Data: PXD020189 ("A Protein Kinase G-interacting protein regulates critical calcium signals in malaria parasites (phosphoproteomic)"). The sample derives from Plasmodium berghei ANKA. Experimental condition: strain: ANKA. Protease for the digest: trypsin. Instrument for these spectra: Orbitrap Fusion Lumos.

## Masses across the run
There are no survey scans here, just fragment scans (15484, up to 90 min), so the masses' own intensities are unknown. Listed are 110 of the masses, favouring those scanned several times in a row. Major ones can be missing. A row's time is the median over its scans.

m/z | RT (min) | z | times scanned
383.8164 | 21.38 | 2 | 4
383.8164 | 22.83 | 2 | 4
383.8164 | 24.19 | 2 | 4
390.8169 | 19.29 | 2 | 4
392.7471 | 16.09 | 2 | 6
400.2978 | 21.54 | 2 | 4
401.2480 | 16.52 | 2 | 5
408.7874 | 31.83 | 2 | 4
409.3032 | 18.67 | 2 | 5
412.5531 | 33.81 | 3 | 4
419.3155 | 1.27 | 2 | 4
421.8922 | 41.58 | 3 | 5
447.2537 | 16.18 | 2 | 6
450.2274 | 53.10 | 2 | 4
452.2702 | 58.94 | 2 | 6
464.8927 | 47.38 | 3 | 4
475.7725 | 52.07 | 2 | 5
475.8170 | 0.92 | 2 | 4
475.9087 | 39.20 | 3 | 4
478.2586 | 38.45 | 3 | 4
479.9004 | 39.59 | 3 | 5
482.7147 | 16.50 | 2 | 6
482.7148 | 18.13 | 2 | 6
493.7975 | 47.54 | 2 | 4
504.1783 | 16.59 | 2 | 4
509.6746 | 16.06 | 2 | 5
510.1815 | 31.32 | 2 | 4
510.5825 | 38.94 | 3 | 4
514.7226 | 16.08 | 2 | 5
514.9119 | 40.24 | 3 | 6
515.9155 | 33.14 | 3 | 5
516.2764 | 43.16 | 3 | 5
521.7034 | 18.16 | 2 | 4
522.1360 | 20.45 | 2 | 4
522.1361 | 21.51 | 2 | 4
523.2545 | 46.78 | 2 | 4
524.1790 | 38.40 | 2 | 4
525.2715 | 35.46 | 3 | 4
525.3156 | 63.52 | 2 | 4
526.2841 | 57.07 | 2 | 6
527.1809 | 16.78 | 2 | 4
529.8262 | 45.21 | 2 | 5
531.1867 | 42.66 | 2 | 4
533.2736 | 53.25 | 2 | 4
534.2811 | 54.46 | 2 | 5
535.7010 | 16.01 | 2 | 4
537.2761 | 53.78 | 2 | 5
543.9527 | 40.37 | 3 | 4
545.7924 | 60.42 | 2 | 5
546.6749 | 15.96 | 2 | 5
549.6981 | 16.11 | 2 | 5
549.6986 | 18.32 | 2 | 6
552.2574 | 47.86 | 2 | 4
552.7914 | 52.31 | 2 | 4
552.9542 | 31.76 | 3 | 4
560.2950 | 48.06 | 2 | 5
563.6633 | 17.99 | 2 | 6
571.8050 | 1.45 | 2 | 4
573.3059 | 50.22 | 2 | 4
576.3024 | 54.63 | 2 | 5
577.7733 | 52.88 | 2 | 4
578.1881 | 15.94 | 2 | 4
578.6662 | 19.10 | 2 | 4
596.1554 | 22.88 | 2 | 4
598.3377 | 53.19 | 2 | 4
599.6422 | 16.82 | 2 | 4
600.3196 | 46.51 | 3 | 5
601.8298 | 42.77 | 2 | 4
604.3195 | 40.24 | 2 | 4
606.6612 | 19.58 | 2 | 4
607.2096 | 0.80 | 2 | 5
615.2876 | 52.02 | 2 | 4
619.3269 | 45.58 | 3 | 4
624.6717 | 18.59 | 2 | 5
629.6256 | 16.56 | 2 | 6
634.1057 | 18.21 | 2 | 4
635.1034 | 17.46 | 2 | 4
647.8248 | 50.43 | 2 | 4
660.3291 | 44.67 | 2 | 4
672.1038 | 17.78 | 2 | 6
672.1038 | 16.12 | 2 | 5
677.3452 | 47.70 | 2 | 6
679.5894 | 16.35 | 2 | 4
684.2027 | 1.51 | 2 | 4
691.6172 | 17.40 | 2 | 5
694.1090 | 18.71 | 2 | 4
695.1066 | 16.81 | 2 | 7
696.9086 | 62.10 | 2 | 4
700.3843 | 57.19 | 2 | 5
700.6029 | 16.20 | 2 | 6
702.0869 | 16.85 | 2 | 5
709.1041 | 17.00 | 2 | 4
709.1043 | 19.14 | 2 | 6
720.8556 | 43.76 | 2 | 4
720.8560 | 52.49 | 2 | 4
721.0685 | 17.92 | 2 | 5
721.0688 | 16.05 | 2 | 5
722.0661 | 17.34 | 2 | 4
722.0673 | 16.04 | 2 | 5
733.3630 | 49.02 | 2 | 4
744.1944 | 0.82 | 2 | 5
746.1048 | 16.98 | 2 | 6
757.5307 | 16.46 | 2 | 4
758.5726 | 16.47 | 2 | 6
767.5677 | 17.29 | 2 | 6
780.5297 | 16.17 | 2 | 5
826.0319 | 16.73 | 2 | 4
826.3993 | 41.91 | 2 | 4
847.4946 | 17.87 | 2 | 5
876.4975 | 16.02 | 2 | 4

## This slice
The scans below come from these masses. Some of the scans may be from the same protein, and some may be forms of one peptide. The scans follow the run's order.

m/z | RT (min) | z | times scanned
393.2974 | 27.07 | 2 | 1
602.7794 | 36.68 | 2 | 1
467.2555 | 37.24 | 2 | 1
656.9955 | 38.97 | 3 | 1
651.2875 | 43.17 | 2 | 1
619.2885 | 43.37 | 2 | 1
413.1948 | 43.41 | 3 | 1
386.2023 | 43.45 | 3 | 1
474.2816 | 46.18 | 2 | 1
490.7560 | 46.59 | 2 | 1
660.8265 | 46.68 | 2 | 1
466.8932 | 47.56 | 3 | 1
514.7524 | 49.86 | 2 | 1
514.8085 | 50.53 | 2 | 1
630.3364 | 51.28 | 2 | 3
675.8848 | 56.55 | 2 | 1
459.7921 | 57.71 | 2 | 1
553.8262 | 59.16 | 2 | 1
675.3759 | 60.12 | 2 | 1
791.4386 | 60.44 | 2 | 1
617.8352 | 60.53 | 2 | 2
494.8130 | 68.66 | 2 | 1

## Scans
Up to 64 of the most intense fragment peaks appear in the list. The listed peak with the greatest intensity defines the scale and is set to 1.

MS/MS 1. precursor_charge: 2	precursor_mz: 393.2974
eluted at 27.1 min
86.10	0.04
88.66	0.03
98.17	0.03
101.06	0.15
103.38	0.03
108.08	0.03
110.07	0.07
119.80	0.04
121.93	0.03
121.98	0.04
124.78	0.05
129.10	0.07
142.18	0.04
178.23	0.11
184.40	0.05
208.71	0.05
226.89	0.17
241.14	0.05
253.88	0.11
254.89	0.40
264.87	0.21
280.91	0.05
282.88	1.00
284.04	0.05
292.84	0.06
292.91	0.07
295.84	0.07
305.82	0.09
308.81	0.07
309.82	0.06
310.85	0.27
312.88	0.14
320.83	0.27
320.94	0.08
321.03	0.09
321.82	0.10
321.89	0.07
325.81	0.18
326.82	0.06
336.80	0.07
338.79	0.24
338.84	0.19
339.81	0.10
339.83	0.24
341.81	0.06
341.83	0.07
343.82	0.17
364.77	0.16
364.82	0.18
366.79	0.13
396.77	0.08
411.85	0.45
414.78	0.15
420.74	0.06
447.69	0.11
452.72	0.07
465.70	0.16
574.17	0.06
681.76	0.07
Possible sequences: none found

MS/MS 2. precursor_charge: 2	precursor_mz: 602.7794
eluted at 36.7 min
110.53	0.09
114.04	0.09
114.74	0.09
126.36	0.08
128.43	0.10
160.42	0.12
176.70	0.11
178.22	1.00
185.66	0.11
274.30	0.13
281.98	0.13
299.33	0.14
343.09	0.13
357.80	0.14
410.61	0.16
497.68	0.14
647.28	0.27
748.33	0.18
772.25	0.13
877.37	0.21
Possible sequences:
1. VDIETPENC(cam)K [0.90]
Source protein: Serine repeat antigen 1 (PBANKA_0305100, A0A509AH14)
What each peak is:
* 647.28 = y5
* 748.33 = y6
* 877.37 = y7

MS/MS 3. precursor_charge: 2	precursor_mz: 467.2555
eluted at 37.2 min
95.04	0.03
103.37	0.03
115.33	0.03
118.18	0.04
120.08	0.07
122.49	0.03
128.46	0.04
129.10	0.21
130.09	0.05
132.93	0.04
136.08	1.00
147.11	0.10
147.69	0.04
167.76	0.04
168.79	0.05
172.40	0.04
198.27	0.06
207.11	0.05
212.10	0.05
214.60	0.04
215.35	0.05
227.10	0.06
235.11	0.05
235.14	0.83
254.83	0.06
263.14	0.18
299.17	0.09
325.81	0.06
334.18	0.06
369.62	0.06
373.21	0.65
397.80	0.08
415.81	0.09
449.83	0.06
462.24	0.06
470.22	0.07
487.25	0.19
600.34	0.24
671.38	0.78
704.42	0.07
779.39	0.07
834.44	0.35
Possible sequences:
1. VYAINPEK [0.99]
Source protein: Serine repeat antigen 1 (PBANKA_0305100, A0A509AH14)
What each peak is:
* 147.11 = y1
* 373.21 = y3
* 487.25 = y4
* 600.34 = y5
* 671.38 = y6
* 834.44 = y7
* 263.14 = b2
* 334.18 = b3
* 129.10 = y1-H2O
* 130.09 = y1-NH3
* 470.22 = y4-NH3
* 235.14 = a2
* 207.11 = internal-YA-CO
* 212.10 = internal-NP
* 227.10 = internal-PE
* 235.11 = internal-YA
* 299.17 = internal-AIN
* 462.24 = internal-YAIN
* 136.08 = imm(Y)

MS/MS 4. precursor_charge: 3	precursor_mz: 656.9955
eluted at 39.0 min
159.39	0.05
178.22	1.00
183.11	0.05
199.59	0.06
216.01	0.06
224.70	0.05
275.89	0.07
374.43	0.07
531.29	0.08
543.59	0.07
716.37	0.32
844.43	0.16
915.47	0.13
Possible sequences:
1. VEGQGQVVEQAQGQVQER [0.60]
Source protein: Serine repeat antigen 1 (PBANKA_0305100, A0A509AH14), if the peptide is right
What each peak is:
* 531.29 = y4
* 716.37 = y6
* 844.43 = y7
* 915.47 = y8

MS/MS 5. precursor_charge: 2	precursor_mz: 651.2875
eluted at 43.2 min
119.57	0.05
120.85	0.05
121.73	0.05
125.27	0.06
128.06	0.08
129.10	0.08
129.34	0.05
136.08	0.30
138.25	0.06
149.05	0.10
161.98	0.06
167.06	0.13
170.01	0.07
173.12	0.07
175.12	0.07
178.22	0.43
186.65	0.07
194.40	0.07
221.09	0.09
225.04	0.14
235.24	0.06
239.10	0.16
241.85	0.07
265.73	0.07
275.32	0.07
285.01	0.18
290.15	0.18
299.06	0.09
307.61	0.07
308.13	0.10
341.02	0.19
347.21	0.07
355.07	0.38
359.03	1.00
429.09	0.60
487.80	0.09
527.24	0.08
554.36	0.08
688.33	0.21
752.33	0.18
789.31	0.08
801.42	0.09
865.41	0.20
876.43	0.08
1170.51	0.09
Possible sequences:
1. YGSELSM(ox)IDDR [0.99]
Source protein: Serine repeat antigen 1 (PBANKA_0305100, A0A509AH14)
What each peak is:
* 175.12 = y1
* 290.15 = y2
* 752.33 = y6
* 865.41 = y7
* 221.09 = b2
* 308.13 = b3
* 688.33 = y6-CH4SO
* 136.08 = imm(Y)

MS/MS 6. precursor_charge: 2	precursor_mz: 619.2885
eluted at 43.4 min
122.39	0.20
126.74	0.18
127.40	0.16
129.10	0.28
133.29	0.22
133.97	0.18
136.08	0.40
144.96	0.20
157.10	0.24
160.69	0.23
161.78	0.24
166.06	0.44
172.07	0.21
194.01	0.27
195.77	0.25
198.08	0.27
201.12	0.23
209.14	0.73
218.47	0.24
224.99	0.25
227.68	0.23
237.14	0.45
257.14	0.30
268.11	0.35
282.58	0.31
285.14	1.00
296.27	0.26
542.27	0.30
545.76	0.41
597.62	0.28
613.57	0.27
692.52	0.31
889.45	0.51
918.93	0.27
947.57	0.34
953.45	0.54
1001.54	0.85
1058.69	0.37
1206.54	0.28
Possible sequences:
1. FHLDTIGC(cam)M(ox)K [0.60]
Source protein: Serine repeat antigen 1 (PBANKA_0305100, A0A509AH14), if the peptide is right
What each peak is:
* 953.45 = y8
* 545.76 = y9(2+)
* 285.14 = b2
* 129.10 = y1-H2O
* 889.45 = y8-CH4SO
* 257.14 = a2

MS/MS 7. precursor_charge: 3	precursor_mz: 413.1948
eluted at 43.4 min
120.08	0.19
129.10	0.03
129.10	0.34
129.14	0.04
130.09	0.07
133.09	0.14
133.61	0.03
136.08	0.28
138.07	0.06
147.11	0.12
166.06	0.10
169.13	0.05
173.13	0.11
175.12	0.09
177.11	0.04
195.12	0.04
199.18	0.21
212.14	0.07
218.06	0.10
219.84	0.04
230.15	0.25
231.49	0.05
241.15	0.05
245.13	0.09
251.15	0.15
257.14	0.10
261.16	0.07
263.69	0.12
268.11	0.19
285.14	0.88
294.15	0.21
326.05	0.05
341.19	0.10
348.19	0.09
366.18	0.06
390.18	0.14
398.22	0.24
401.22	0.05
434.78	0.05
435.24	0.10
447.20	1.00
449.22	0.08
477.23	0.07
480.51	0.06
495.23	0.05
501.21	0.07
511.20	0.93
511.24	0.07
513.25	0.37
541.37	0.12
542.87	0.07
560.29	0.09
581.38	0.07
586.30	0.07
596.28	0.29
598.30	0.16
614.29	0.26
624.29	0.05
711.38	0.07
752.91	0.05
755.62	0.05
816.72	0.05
Possible sequences:
1. FHLDTIGC(cam)M(ox)K [0.99]
Source protein: Serine repeat antigen 1 (PBANKA_0305100, A0A509AH14)
What each peak is:
* 147.11 = y1
* 294.15 = y2
* 511.20 = y4
* 624.29 = y5
* 285.14 = b2
* 398.22 = b3
* 513.25 = b4
* 614.29 = b5
* 129.10 = y1-H2O
* 130.09 = y1-NH3
* 230.15 = y2-CH4SO
* 390.18 = y3-CH4SO
* 447.20 = y4-CH4SO
* 560.29 = y5-CH4SO
* 596.28 = b5-H2O
* 257.14 = a2
* 586.30 = a5
* 218.06 = internal-GC(cam)
* 251.15 = internal-HL
* 366.18 = internal-HLD
* 120.08 = imm(F)

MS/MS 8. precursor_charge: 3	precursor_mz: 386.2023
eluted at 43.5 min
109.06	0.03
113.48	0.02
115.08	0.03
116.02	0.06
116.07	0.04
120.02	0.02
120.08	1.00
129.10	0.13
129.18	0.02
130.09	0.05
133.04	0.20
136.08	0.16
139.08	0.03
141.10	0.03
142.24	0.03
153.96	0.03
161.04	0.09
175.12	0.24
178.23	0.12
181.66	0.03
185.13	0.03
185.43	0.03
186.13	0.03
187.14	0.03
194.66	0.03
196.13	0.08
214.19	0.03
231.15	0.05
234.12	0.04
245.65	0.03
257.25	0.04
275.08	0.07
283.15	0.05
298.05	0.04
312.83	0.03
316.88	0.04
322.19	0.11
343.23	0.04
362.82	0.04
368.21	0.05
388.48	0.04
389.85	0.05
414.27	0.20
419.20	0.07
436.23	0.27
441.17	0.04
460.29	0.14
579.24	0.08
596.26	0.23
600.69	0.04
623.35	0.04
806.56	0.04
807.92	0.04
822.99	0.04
Possible sequences:
1. KITAFC(cam)NFR [0.99]
Source protein: Uncharacterized protein (PBANKA_1331300, A0A509AQ36)
What each peak is:
* 175.12 = y1
* 322.19 = y2
* 436.23 = y3
* 596.26 = y4
* 343.23 = b3
* 414.27 = b4
* 419.20 = y3-NH3
* 579.24 = y4-NH3
* 214.19 = a2
* 275.08 = internal-C(cam)N
* 120.08 = imm(F)
* 133.04 = imm(C(cam))

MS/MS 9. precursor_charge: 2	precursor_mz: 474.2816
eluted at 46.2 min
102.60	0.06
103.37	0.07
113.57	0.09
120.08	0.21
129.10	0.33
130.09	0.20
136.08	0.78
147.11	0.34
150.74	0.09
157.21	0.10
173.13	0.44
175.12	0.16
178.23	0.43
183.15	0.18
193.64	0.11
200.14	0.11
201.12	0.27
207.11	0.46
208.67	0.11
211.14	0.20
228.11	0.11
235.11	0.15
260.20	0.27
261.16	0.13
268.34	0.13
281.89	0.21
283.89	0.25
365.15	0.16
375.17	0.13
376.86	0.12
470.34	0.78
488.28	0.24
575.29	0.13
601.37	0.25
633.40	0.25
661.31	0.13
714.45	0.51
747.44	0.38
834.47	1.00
Possible sequences:
1. ISNYPIIK [0.99]
Source protein: Uncharacterized protein (PBANKA_1331300, A0A509AQ36)
What each peak is:
* 147.11 = y1
* 260.20 = y2
* 470.34 = y4
* 633.40 = y5
* 747.44 = y6
* 834.47 = y7
* 201.12 = b2
* 575.29 = b5
* 129.10 = y1-H2O
* 130.09 = y1-NH3
* 173.13 = a2
* 183.15 = internal-PI-CO
* 211.14 = internal-PI
* 365.15 = internal-SNY
* 375.17 = internal-NYP
* 136.08 = imm(Y)

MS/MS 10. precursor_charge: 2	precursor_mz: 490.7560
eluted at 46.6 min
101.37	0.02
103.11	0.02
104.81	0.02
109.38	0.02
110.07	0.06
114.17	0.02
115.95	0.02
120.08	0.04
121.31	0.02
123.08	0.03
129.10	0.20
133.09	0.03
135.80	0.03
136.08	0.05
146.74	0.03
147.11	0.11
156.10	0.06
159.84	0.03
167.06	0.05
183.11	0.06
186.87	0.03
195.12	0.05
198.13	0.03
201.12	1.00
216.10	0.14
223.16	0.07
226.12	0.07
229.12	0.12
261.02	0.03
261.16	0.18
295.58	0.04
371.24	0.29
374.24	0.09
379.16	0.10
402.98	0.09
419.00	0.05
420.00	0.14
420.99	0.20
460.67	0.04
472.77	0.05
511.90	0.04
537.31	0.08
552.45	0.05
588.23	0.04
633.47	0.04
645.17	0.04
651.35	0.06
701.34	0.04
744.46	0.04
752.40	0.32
Possible sequences:
1. DITNYINK [0.99]
Source protein: Uncharacterized protein (PBANKA_1331300, A0A509AQ36)
What each peak is:
* 147.11 = y1
* 261.16 = y2
* 374.24 = y3
* 537.31 = y4
* 651.35 = y5
* 752.40 = y6
* 229.12 = b2
* 129.10 = y1-H2O
* 201.12 = a2
* 216.10 = internal-TN
* 379.16 = internal-TNY
* 136.08 = imm(Y)

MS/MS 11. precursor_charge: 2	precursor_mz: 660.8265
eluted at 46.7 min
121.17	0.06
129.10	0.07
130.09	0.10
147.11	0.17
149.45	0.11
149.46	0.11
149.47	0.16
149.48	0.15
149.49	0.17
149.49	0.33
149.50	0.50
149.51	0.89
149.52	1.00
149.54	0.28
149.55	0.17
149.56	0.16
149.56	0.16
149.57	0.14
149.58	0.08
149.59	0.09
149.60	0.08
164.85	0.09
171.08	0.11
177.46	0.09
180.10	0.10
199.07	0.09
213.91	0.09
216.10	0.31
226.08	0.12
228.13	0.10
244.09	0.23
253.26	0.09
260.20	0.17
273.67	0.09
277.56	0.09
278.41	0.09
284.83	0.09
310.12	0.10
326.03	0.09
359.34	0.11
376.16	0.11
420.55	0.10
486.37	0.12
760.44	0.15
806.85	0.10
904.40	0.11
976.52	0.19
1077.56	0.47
Possible sequences:
1. NETSEC(cam)NLLIK [0.99]
Source protein: Uncharacterized protein (PBANKA_1331300, A0A509AQ36)
What each peak is:
* 147.11 = y1
* 260.20 = y2
* 486.37 = y4
* 760.44 = y6
* 976.52 = y8
* 1077.56 = y9
* 244.09 = b2
* 129.10 = y1-H2O
* 130.09 = y1-NH3
* 226.08 = b2-H2O
* 216.10 = a2

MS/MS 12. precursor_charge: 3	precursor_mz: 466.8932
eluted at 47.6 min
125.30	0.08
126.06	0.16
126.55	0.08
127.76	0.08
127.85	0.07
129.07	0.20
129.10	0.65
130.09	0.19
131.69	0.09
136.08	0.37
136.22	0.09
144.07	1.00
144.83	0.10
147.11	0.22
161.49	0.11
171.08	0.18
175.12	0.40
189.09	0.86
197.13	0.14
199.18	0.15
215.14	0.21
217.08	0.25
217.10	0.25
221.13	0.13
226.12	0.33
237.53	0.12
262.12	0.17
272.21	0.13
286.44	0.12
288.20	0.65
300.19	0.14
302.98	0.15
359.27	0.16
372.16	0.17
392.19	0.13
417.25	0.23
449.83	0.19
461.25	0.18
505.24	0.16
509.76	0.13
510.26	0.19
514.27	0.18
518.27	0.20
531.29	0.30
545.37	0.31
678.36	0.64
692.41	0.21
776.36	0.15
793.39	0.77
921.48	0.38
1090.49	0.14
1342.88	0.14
Possible sequences:
1. DTFNKDFNELR [0.99]
Source protein: Uncharacterized protein (PBANKA_1331300, A0A509AQ36)
What each peak is:
* 175.12 = y1
* 288.20 = y2
* 417.25 = y3
* 531.29 = y4
* 678.36 = y5
* 793.39 = y6
* 921.48 = y7
* 461.25 = y7(2+)
* 518.27 = y8(2+)
* 217.08 = b2
* 514.27 = y4-NH3
* 776.36 = y6-NH3
* 509.76 = y8-NH3(2+)
* 189.09 = a2
* 262.12 = internal-FN
* 505.24 = internal-FNKD

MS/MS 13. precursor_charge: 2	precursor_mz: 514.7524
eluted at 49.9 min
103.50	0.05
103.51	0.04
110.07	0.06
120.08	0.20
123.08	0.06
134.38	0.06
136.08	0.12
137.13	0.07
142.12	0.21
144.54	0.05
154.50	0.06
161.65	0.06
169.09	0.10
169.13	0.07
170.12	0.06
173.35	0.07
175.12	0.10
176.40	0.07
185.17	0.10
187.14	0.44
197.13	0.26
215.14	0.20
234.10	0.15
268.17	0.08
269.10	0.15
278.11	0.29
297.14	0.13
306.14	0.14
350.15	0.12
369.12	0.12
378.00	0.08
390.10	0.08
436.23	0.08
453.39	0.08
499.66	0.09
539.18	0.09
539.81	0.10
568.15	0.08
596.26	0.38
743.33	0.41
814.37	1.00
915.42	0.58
Compared with scan 8, the neutral mass is about 128.09 Da lighter. Recurring here: that scan's y1, y3 and y4. Moved by the same mass: that scan's b3 to 215.14 (b2 here).
Possible sequences:
1. ITAFC(cam)NFR [0.99]
Source protein: Uncharacterized protein (PBANKA_1331300, A0A509AQ36)
What each peak is:
* 175.12 = y1
* 436.23 = y3
* 596.26 = y4
* 743.33 = y5
* 814.37 = y6
* 915.42 = y7
* 215.14 = b2
* 197.13 = b2-H2O
* 268.17 = b3-H2O
* 187.14 = a2
* 120.08 = imm(F)

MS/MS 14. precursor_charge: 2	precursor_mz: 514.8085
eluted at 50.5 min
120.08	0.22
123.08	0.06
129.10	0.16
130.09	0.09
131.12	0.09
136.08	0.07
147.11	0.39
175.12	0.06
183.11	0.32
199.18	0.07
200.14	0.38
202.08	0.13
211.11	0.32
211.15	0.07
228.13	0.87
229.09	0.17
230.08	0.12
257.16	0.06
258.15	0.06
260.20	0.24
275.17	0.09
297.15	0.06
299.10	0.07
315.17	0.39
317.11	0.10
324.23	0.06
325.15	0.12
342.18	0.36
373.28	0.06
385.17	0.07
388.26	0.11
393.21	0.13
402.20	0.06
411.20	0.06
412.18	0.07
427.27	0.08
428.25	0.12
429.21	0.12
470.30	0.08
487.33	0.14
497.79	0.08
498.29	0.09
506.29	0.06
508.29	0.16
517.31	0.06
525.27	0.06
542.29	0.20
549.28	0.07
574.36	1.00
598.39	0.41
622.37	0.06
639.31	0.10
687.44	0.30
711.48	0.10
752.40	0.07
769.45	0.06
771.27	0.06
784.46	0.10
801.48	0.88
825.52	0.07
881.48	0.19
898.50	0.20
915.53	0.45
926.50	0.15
Possible sequences:
1. LNNISNIIK [0.99]
Source protein: Uncharacterized protein (PBANKA_1331300, A0A509AQ36)
What each peak is:
* 147.11 = y1
* 260.20 = y2
* 373.28 = y3
* 487.33 = y4
* 574.36 = y5
* 687.44 = y6
* 801.48 = y7
* 915.53 = y8
* 228.13 = b2
* 342.18 = b3
* 542.29 = b5
* 129.10 = y1-H2O
* 130.09 = y1-NH3
* 470.30 = y4-NH3
* 784.46 = y7-NH3
* 898.50 = y8-NH3
* 211.11 = b2-NH3
* 325.15 = b3-NH3
* 525.27 = b5-NH3
* 639.31 = b6-NH3
* 752.40 = b7-NH3
* 200.14 = a2
* 506.29 = parent-NH3(2+)
* 202.08 = internal-SN
* 229.09 = internal-NN
* 297.15 = internal-NIS-H2O
* 315.17 = internal-NIS
* 428.25 = internal-ISNI
* 429.21 = internal-NNIS

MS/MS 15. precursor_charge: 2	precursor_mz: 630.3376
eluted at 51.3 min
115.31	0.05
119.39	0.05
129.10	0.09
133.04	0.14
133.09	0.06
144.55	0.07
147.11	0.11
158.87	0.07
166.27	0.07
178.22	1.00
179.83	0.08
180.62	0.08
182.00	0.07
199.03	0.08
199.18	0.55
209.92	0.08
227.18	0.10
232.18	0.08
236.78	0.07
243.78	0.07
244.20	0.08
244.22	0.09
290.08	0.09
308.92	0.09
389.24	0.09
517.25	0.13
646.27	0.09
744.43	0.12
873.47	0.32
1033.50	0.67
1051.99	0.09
Possible sequences:
1. LLC(cam)EQNLLEK [0.99]
Source protein: Uncharacterized protein (PBANKA_1331300, A0A509AQ36)
What each peak is:
* 147.11 = y1
* 389.24 = y3
* 744.43 = y6
* 873.47 = y7
* 1033.50 = y8
* 517.25 = y8(2+)
* 227.18 = b2
* 129.10 = y1-H2O
* 199.18 = a2
* 290.08 = internal-C(cam)E
* 133.04 = imm(C(cam))

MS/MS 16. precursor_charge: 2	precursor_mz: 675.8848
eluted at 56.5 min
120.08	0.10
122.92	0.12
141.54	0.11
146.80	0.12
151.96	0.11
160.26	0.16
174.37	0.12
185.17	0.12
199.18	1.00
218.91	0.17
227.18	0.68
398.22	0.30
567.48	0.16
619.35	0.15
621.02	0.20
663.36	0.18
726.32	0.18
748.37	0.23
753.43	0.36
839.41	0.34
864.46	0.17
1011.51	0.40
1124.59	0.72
Possible sequences:
1. ILLEELEIHNK [0.99]
Source protein: Uncharacterized protein (PBANKA_1331300, A0A509AQ36)
What each peak is:
* 398.22 = y3
* 753.43 = y6
* 1011.51 = y8
* 1124.59 = y9
* 619.35 = y10(2+)
* 227.18 = b2
* 864.46 = y7-H2O
* 199.18 = a2

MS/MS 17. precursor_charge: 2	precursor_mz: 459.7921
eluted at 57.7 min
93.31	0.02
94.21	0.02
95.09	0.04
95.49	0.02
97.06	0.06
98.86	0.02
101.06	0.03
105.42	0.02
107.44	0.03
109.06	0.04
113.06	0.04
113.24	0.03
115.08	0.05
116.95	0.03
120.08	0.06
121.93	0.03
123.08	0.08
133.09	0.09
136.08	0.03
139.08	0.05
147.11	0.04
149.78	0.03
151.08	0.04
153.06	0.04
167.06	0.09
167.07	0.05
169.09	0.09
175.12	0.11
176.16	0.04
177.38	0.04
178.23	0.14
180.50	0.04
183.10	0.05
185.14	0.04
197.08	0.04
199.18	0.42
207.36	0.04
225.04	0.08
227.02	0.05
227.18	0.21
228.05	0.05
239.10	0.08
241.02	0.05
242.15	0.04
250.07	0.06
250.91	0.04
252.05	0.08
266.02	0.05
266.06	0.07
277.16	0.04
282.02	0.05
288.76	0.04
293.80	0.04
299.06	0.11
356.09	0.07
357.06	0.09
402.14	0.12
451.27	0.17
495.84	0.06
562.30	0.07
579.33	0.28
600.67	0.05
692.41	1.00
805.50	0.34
Possible sequences:
1. ILLQYIR [0.85]
Source protein: S-adenosylmethionine decarboxylase/ornithine decarboxylase, putative (PBANKA_0516900, A0A509AGS9)
What each peak is:
* 175.12 = y1
* 451.27 = y3
* 579.33 = y4
* 692.41 = y5
* 805.50 = y6
* 227.18 = b2
* 562.30 = y4-NH3
* 199.18 = a2
* 242.15 = internal-LQ
* 277.16 = internal-YI
* 136.08 = imm(Y)

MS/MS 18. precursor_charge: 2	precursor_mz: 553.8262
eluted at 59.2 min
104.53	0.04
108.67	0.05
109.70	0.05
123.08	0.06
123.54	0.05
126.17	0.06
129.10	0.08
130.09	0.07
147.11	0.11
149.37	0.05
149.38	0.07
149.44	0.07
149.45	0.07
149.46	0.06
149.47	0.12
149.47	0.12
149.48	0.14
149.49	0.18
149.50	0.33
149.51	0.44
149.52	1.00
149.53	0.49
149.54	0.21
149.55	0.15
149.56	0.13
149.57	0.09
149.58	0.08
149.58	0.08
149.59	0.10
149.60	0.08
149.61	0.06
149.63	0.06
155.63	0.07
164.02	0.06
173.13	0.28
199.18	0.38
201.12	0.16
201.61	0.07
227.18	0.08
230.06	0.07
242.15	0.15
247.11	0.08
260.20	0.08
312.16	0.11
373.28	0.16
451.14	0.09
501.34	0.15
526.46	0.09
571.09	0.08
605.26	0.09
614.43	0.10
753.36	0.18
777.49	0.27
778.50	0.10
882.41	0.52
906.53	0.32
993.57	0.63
Possible sequences:
1. ISEYIQILK [0.99]
Source protein: Uncharacterized protein (PBANKA_1331300, A0A509AQ36)
What each peak is:
* 147.11 = y1
* 260.20 = y2
* 373.28 = y3
* 501.34 = y4
* 614.43 = y5
* 777.49 = y6
* 906.53 = y7
* 993.57 = y8
* 201.12 = b2
* 129.10 = y1-H2O
* 130.09 = y1-NH3
* 312.16 = b3-H2O
* 173.13 = a2

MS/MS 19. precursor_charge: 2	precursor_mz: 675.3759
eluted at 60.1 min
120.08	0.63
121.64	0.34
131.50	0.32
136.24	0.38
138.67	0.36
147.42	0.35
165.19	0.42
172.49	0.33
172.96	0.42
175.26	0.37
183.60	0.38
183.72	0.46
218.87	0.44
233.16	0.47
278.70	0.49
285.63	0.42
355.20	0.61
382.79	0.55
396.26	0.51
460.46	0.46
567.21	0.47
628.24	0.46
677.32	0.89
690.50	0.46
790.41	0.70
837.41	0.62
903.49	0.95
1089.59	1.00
Possible sequences:
1. FLSVLLSSQNNK [0.85]
Source protein: S-adenosylmethionine decarboxylase/ornithine decarboxylase, putative (PBANKA_0516900, A0A509AGS9)
What each peak is:
* 677.32 = y6
* 790.41 = y7
* 903.49 = y8
* 1089.59 = b10
* 233.16 = a2
* 120.08 = imm(F)

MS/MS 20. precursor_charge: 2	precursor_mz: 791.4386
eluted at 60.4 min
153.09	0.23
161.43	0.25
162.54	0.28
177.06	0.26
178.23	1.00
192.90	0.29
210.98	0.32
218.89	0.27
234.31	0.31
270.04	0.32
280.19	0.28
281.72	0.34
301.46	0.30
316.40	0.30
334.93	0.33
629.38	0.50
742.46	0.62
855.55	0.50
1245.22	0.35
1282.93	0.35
Possible sequences:
1. EINQQNILLNNLR [0.90]
Source protein: Uncharacterized protein (PBANKA_1331300, A0A509AQ36)
What each peak is:
* 629.38 = y5
* 742.46 = y6
* 855.55 = y7

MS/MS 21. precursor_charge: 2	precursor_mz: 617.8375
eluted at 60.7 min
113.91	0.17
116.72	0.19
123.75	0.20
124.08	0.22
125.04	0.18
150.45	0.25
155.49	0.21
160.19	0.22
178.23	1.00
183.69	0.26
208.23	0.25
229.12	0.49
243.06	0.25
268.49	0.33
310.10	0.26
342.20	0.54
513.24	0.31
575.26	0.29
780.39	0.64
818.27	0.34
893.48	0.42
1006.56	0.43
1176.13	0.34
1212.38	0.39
Possible sequences:
1. IDLILNYDQK [0.90]
Source protein: Uncharacterized protein (PBANKA_1331300, A0A509AQ36)
What each peak is:
* 780.39 = y6
* 893.48 = y7
* 1006.56 = y8
* 229.12 = b2
* 342.20 = b3

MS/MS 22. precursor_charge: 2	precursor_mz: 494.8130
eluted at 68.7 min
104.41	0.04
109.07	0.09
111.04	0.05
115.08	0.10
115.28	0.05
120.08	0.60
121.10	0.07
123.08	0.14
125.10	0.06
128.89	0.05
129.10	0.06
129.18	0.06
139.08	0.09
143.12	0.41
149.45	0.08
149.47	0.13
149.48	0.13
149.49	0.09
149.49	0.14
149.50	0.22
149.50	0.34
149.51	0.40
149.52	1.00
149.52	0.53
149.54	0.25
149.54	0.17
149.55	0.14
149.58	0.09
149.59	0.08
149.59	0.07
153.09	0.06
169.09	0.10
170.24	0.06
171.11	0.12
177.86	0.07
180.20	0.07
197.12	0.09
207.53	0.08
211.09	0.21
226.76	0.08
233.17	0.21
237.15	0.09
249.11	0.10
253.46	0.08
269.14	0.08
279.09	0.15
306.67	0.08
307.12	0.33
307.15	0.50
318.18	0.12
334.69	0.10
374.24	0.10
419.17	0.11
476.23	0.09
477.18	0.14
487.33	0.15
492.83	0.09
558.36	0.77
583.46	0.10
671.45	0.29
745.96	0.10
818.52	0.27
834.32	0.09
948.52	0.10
Possible sequences:
1. GLFIAIGGIK [0.99]
Source protein: Uncharacterized protein (PBANKA_1331300, A0A509AQ36)
What each peak is:
* 374.24 = y4
* 487.33 = y5
* 558.36 = y6
* 671.45 = y7
* 818.52 = y8
* 171.11 = b2
* 318.18 = b3
* 129.10 = y1-H2O
* 143.12 = a2
* 120.08 = imm(F)

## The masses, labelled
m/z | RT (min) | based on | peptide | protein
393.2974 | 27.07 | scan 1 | unlabelled | -
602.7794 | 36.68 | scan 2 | VDIETPENC(cam)K | Serine repeat antigen 1 (A0A509AH14)
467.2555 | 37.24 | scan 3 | VYAINPEK | Serine repeat antigen 1 (A0A509AH14)
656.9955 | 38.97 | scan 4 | VEGQGQVVEQAQGQVQER (uncertain) | Serine repeat antigen 1 (A0A509AH14), if the peptide is right
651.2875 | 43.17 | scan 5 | YGSELSM(ox)IDDR | Serine repeat antigen 1 (A0A509AH14)
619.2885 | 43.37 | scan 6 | FHLDTIGC(cam)M(ox)K (uncertain) | Serine repeat antigen 1 (A0A509AH14), if the peptide is right
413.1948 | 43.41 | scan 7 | FHLDTIGC(cam)M(ox)K | Serine repeat antigen 1 (A0A509AH14)
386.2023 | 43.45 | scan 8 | KITAFC(cam)NFR | Uncharacterized protein (A0A509AQ36)
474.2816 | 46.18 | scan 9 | ISNYPIIK | Uncharacterized protein (A0A509AQ36)
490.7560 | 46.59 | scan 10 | DITNYINK | Uncharacterized protein (A0A509AQ36)
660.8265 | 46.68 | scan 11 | NETSEC(cam)NLLIK | Uncharacterized protein (A0A509AQ36)
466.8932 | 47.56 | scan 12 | DTFNKDFNELR | Uncharacterized protein (A0A509AQ36)
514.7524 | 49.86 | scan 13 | ITAFC(cam)NFR | Uncharacterized protein (A0A509AQ36)
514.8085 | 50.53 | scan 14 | LNNISNIIK | Uncharacterized protein (A0A509AQ36)
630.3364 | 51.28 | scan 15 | LLC(cam)EQNLLEK | Uncharacterized protein (A0A509AQ36)
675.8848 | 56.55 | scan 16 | ILLEELEIHNK | Uncharacterized protein (A0A509AQ36)
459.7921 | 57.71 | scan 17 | ILLQYIR | S-adenosylmethionine decarboxylase/ornithine decarboxylase, putative (A0A509AGS9)
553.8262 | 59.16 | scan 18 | ISEYIQILK | Uncharacterized protein (A0A509AQ36)
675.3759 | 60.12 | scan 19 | FLSVLLSSQNNK | S-adenosylmethionine decarboxylase/ornithine decarboxylase, putative (A0A509AGS9)
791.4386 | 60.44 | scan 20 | EINQQNILLNNLR | Uncharacterized protein (A0A509AQ36)
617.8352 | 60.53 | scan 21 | IDLILNYDQK | Uncharacterized protein (A0A509AQ36)
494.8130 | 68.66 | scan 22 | GLFIAIGGIK | Uncharacterized protein (A0A509AQ36)

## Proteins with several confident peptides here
- Scans 2, 3, 5 and 7: 4 peptides of Serine repeat antigen 1 (PBANKA_0305100, A0A509AH14). These scans cover residues 881-890, 1079-1088, 1345-1355 and 1360-1367 of its 1406 residues. Scans 4 and 6 may belong here too.
- Scans 8, 9, 10, 11, 12, 13, 14, 15, 16, 18, 20, 21 and 22: 13 peptides of Uncharacterized protein (PBANKA_1331300, A0A509AQ36). These scans cover residues 10-18, 481-488, 806-815, 1017-1026, 1067-1076, 1336-1346, 1469-1476, 1553-1563, 1578-1588, 1636-1644, 1825-1837 and 1847-1855 of its 1862 residues.
- Scans 17 and 19: 2 peptides of S-adenosylmethionine decarboxylase/ornithine decarboxylase, putative (PBANKA_0516900, A0A509AGS9). These scans cover residues 612-623 and 864-870 of its 1403 residues.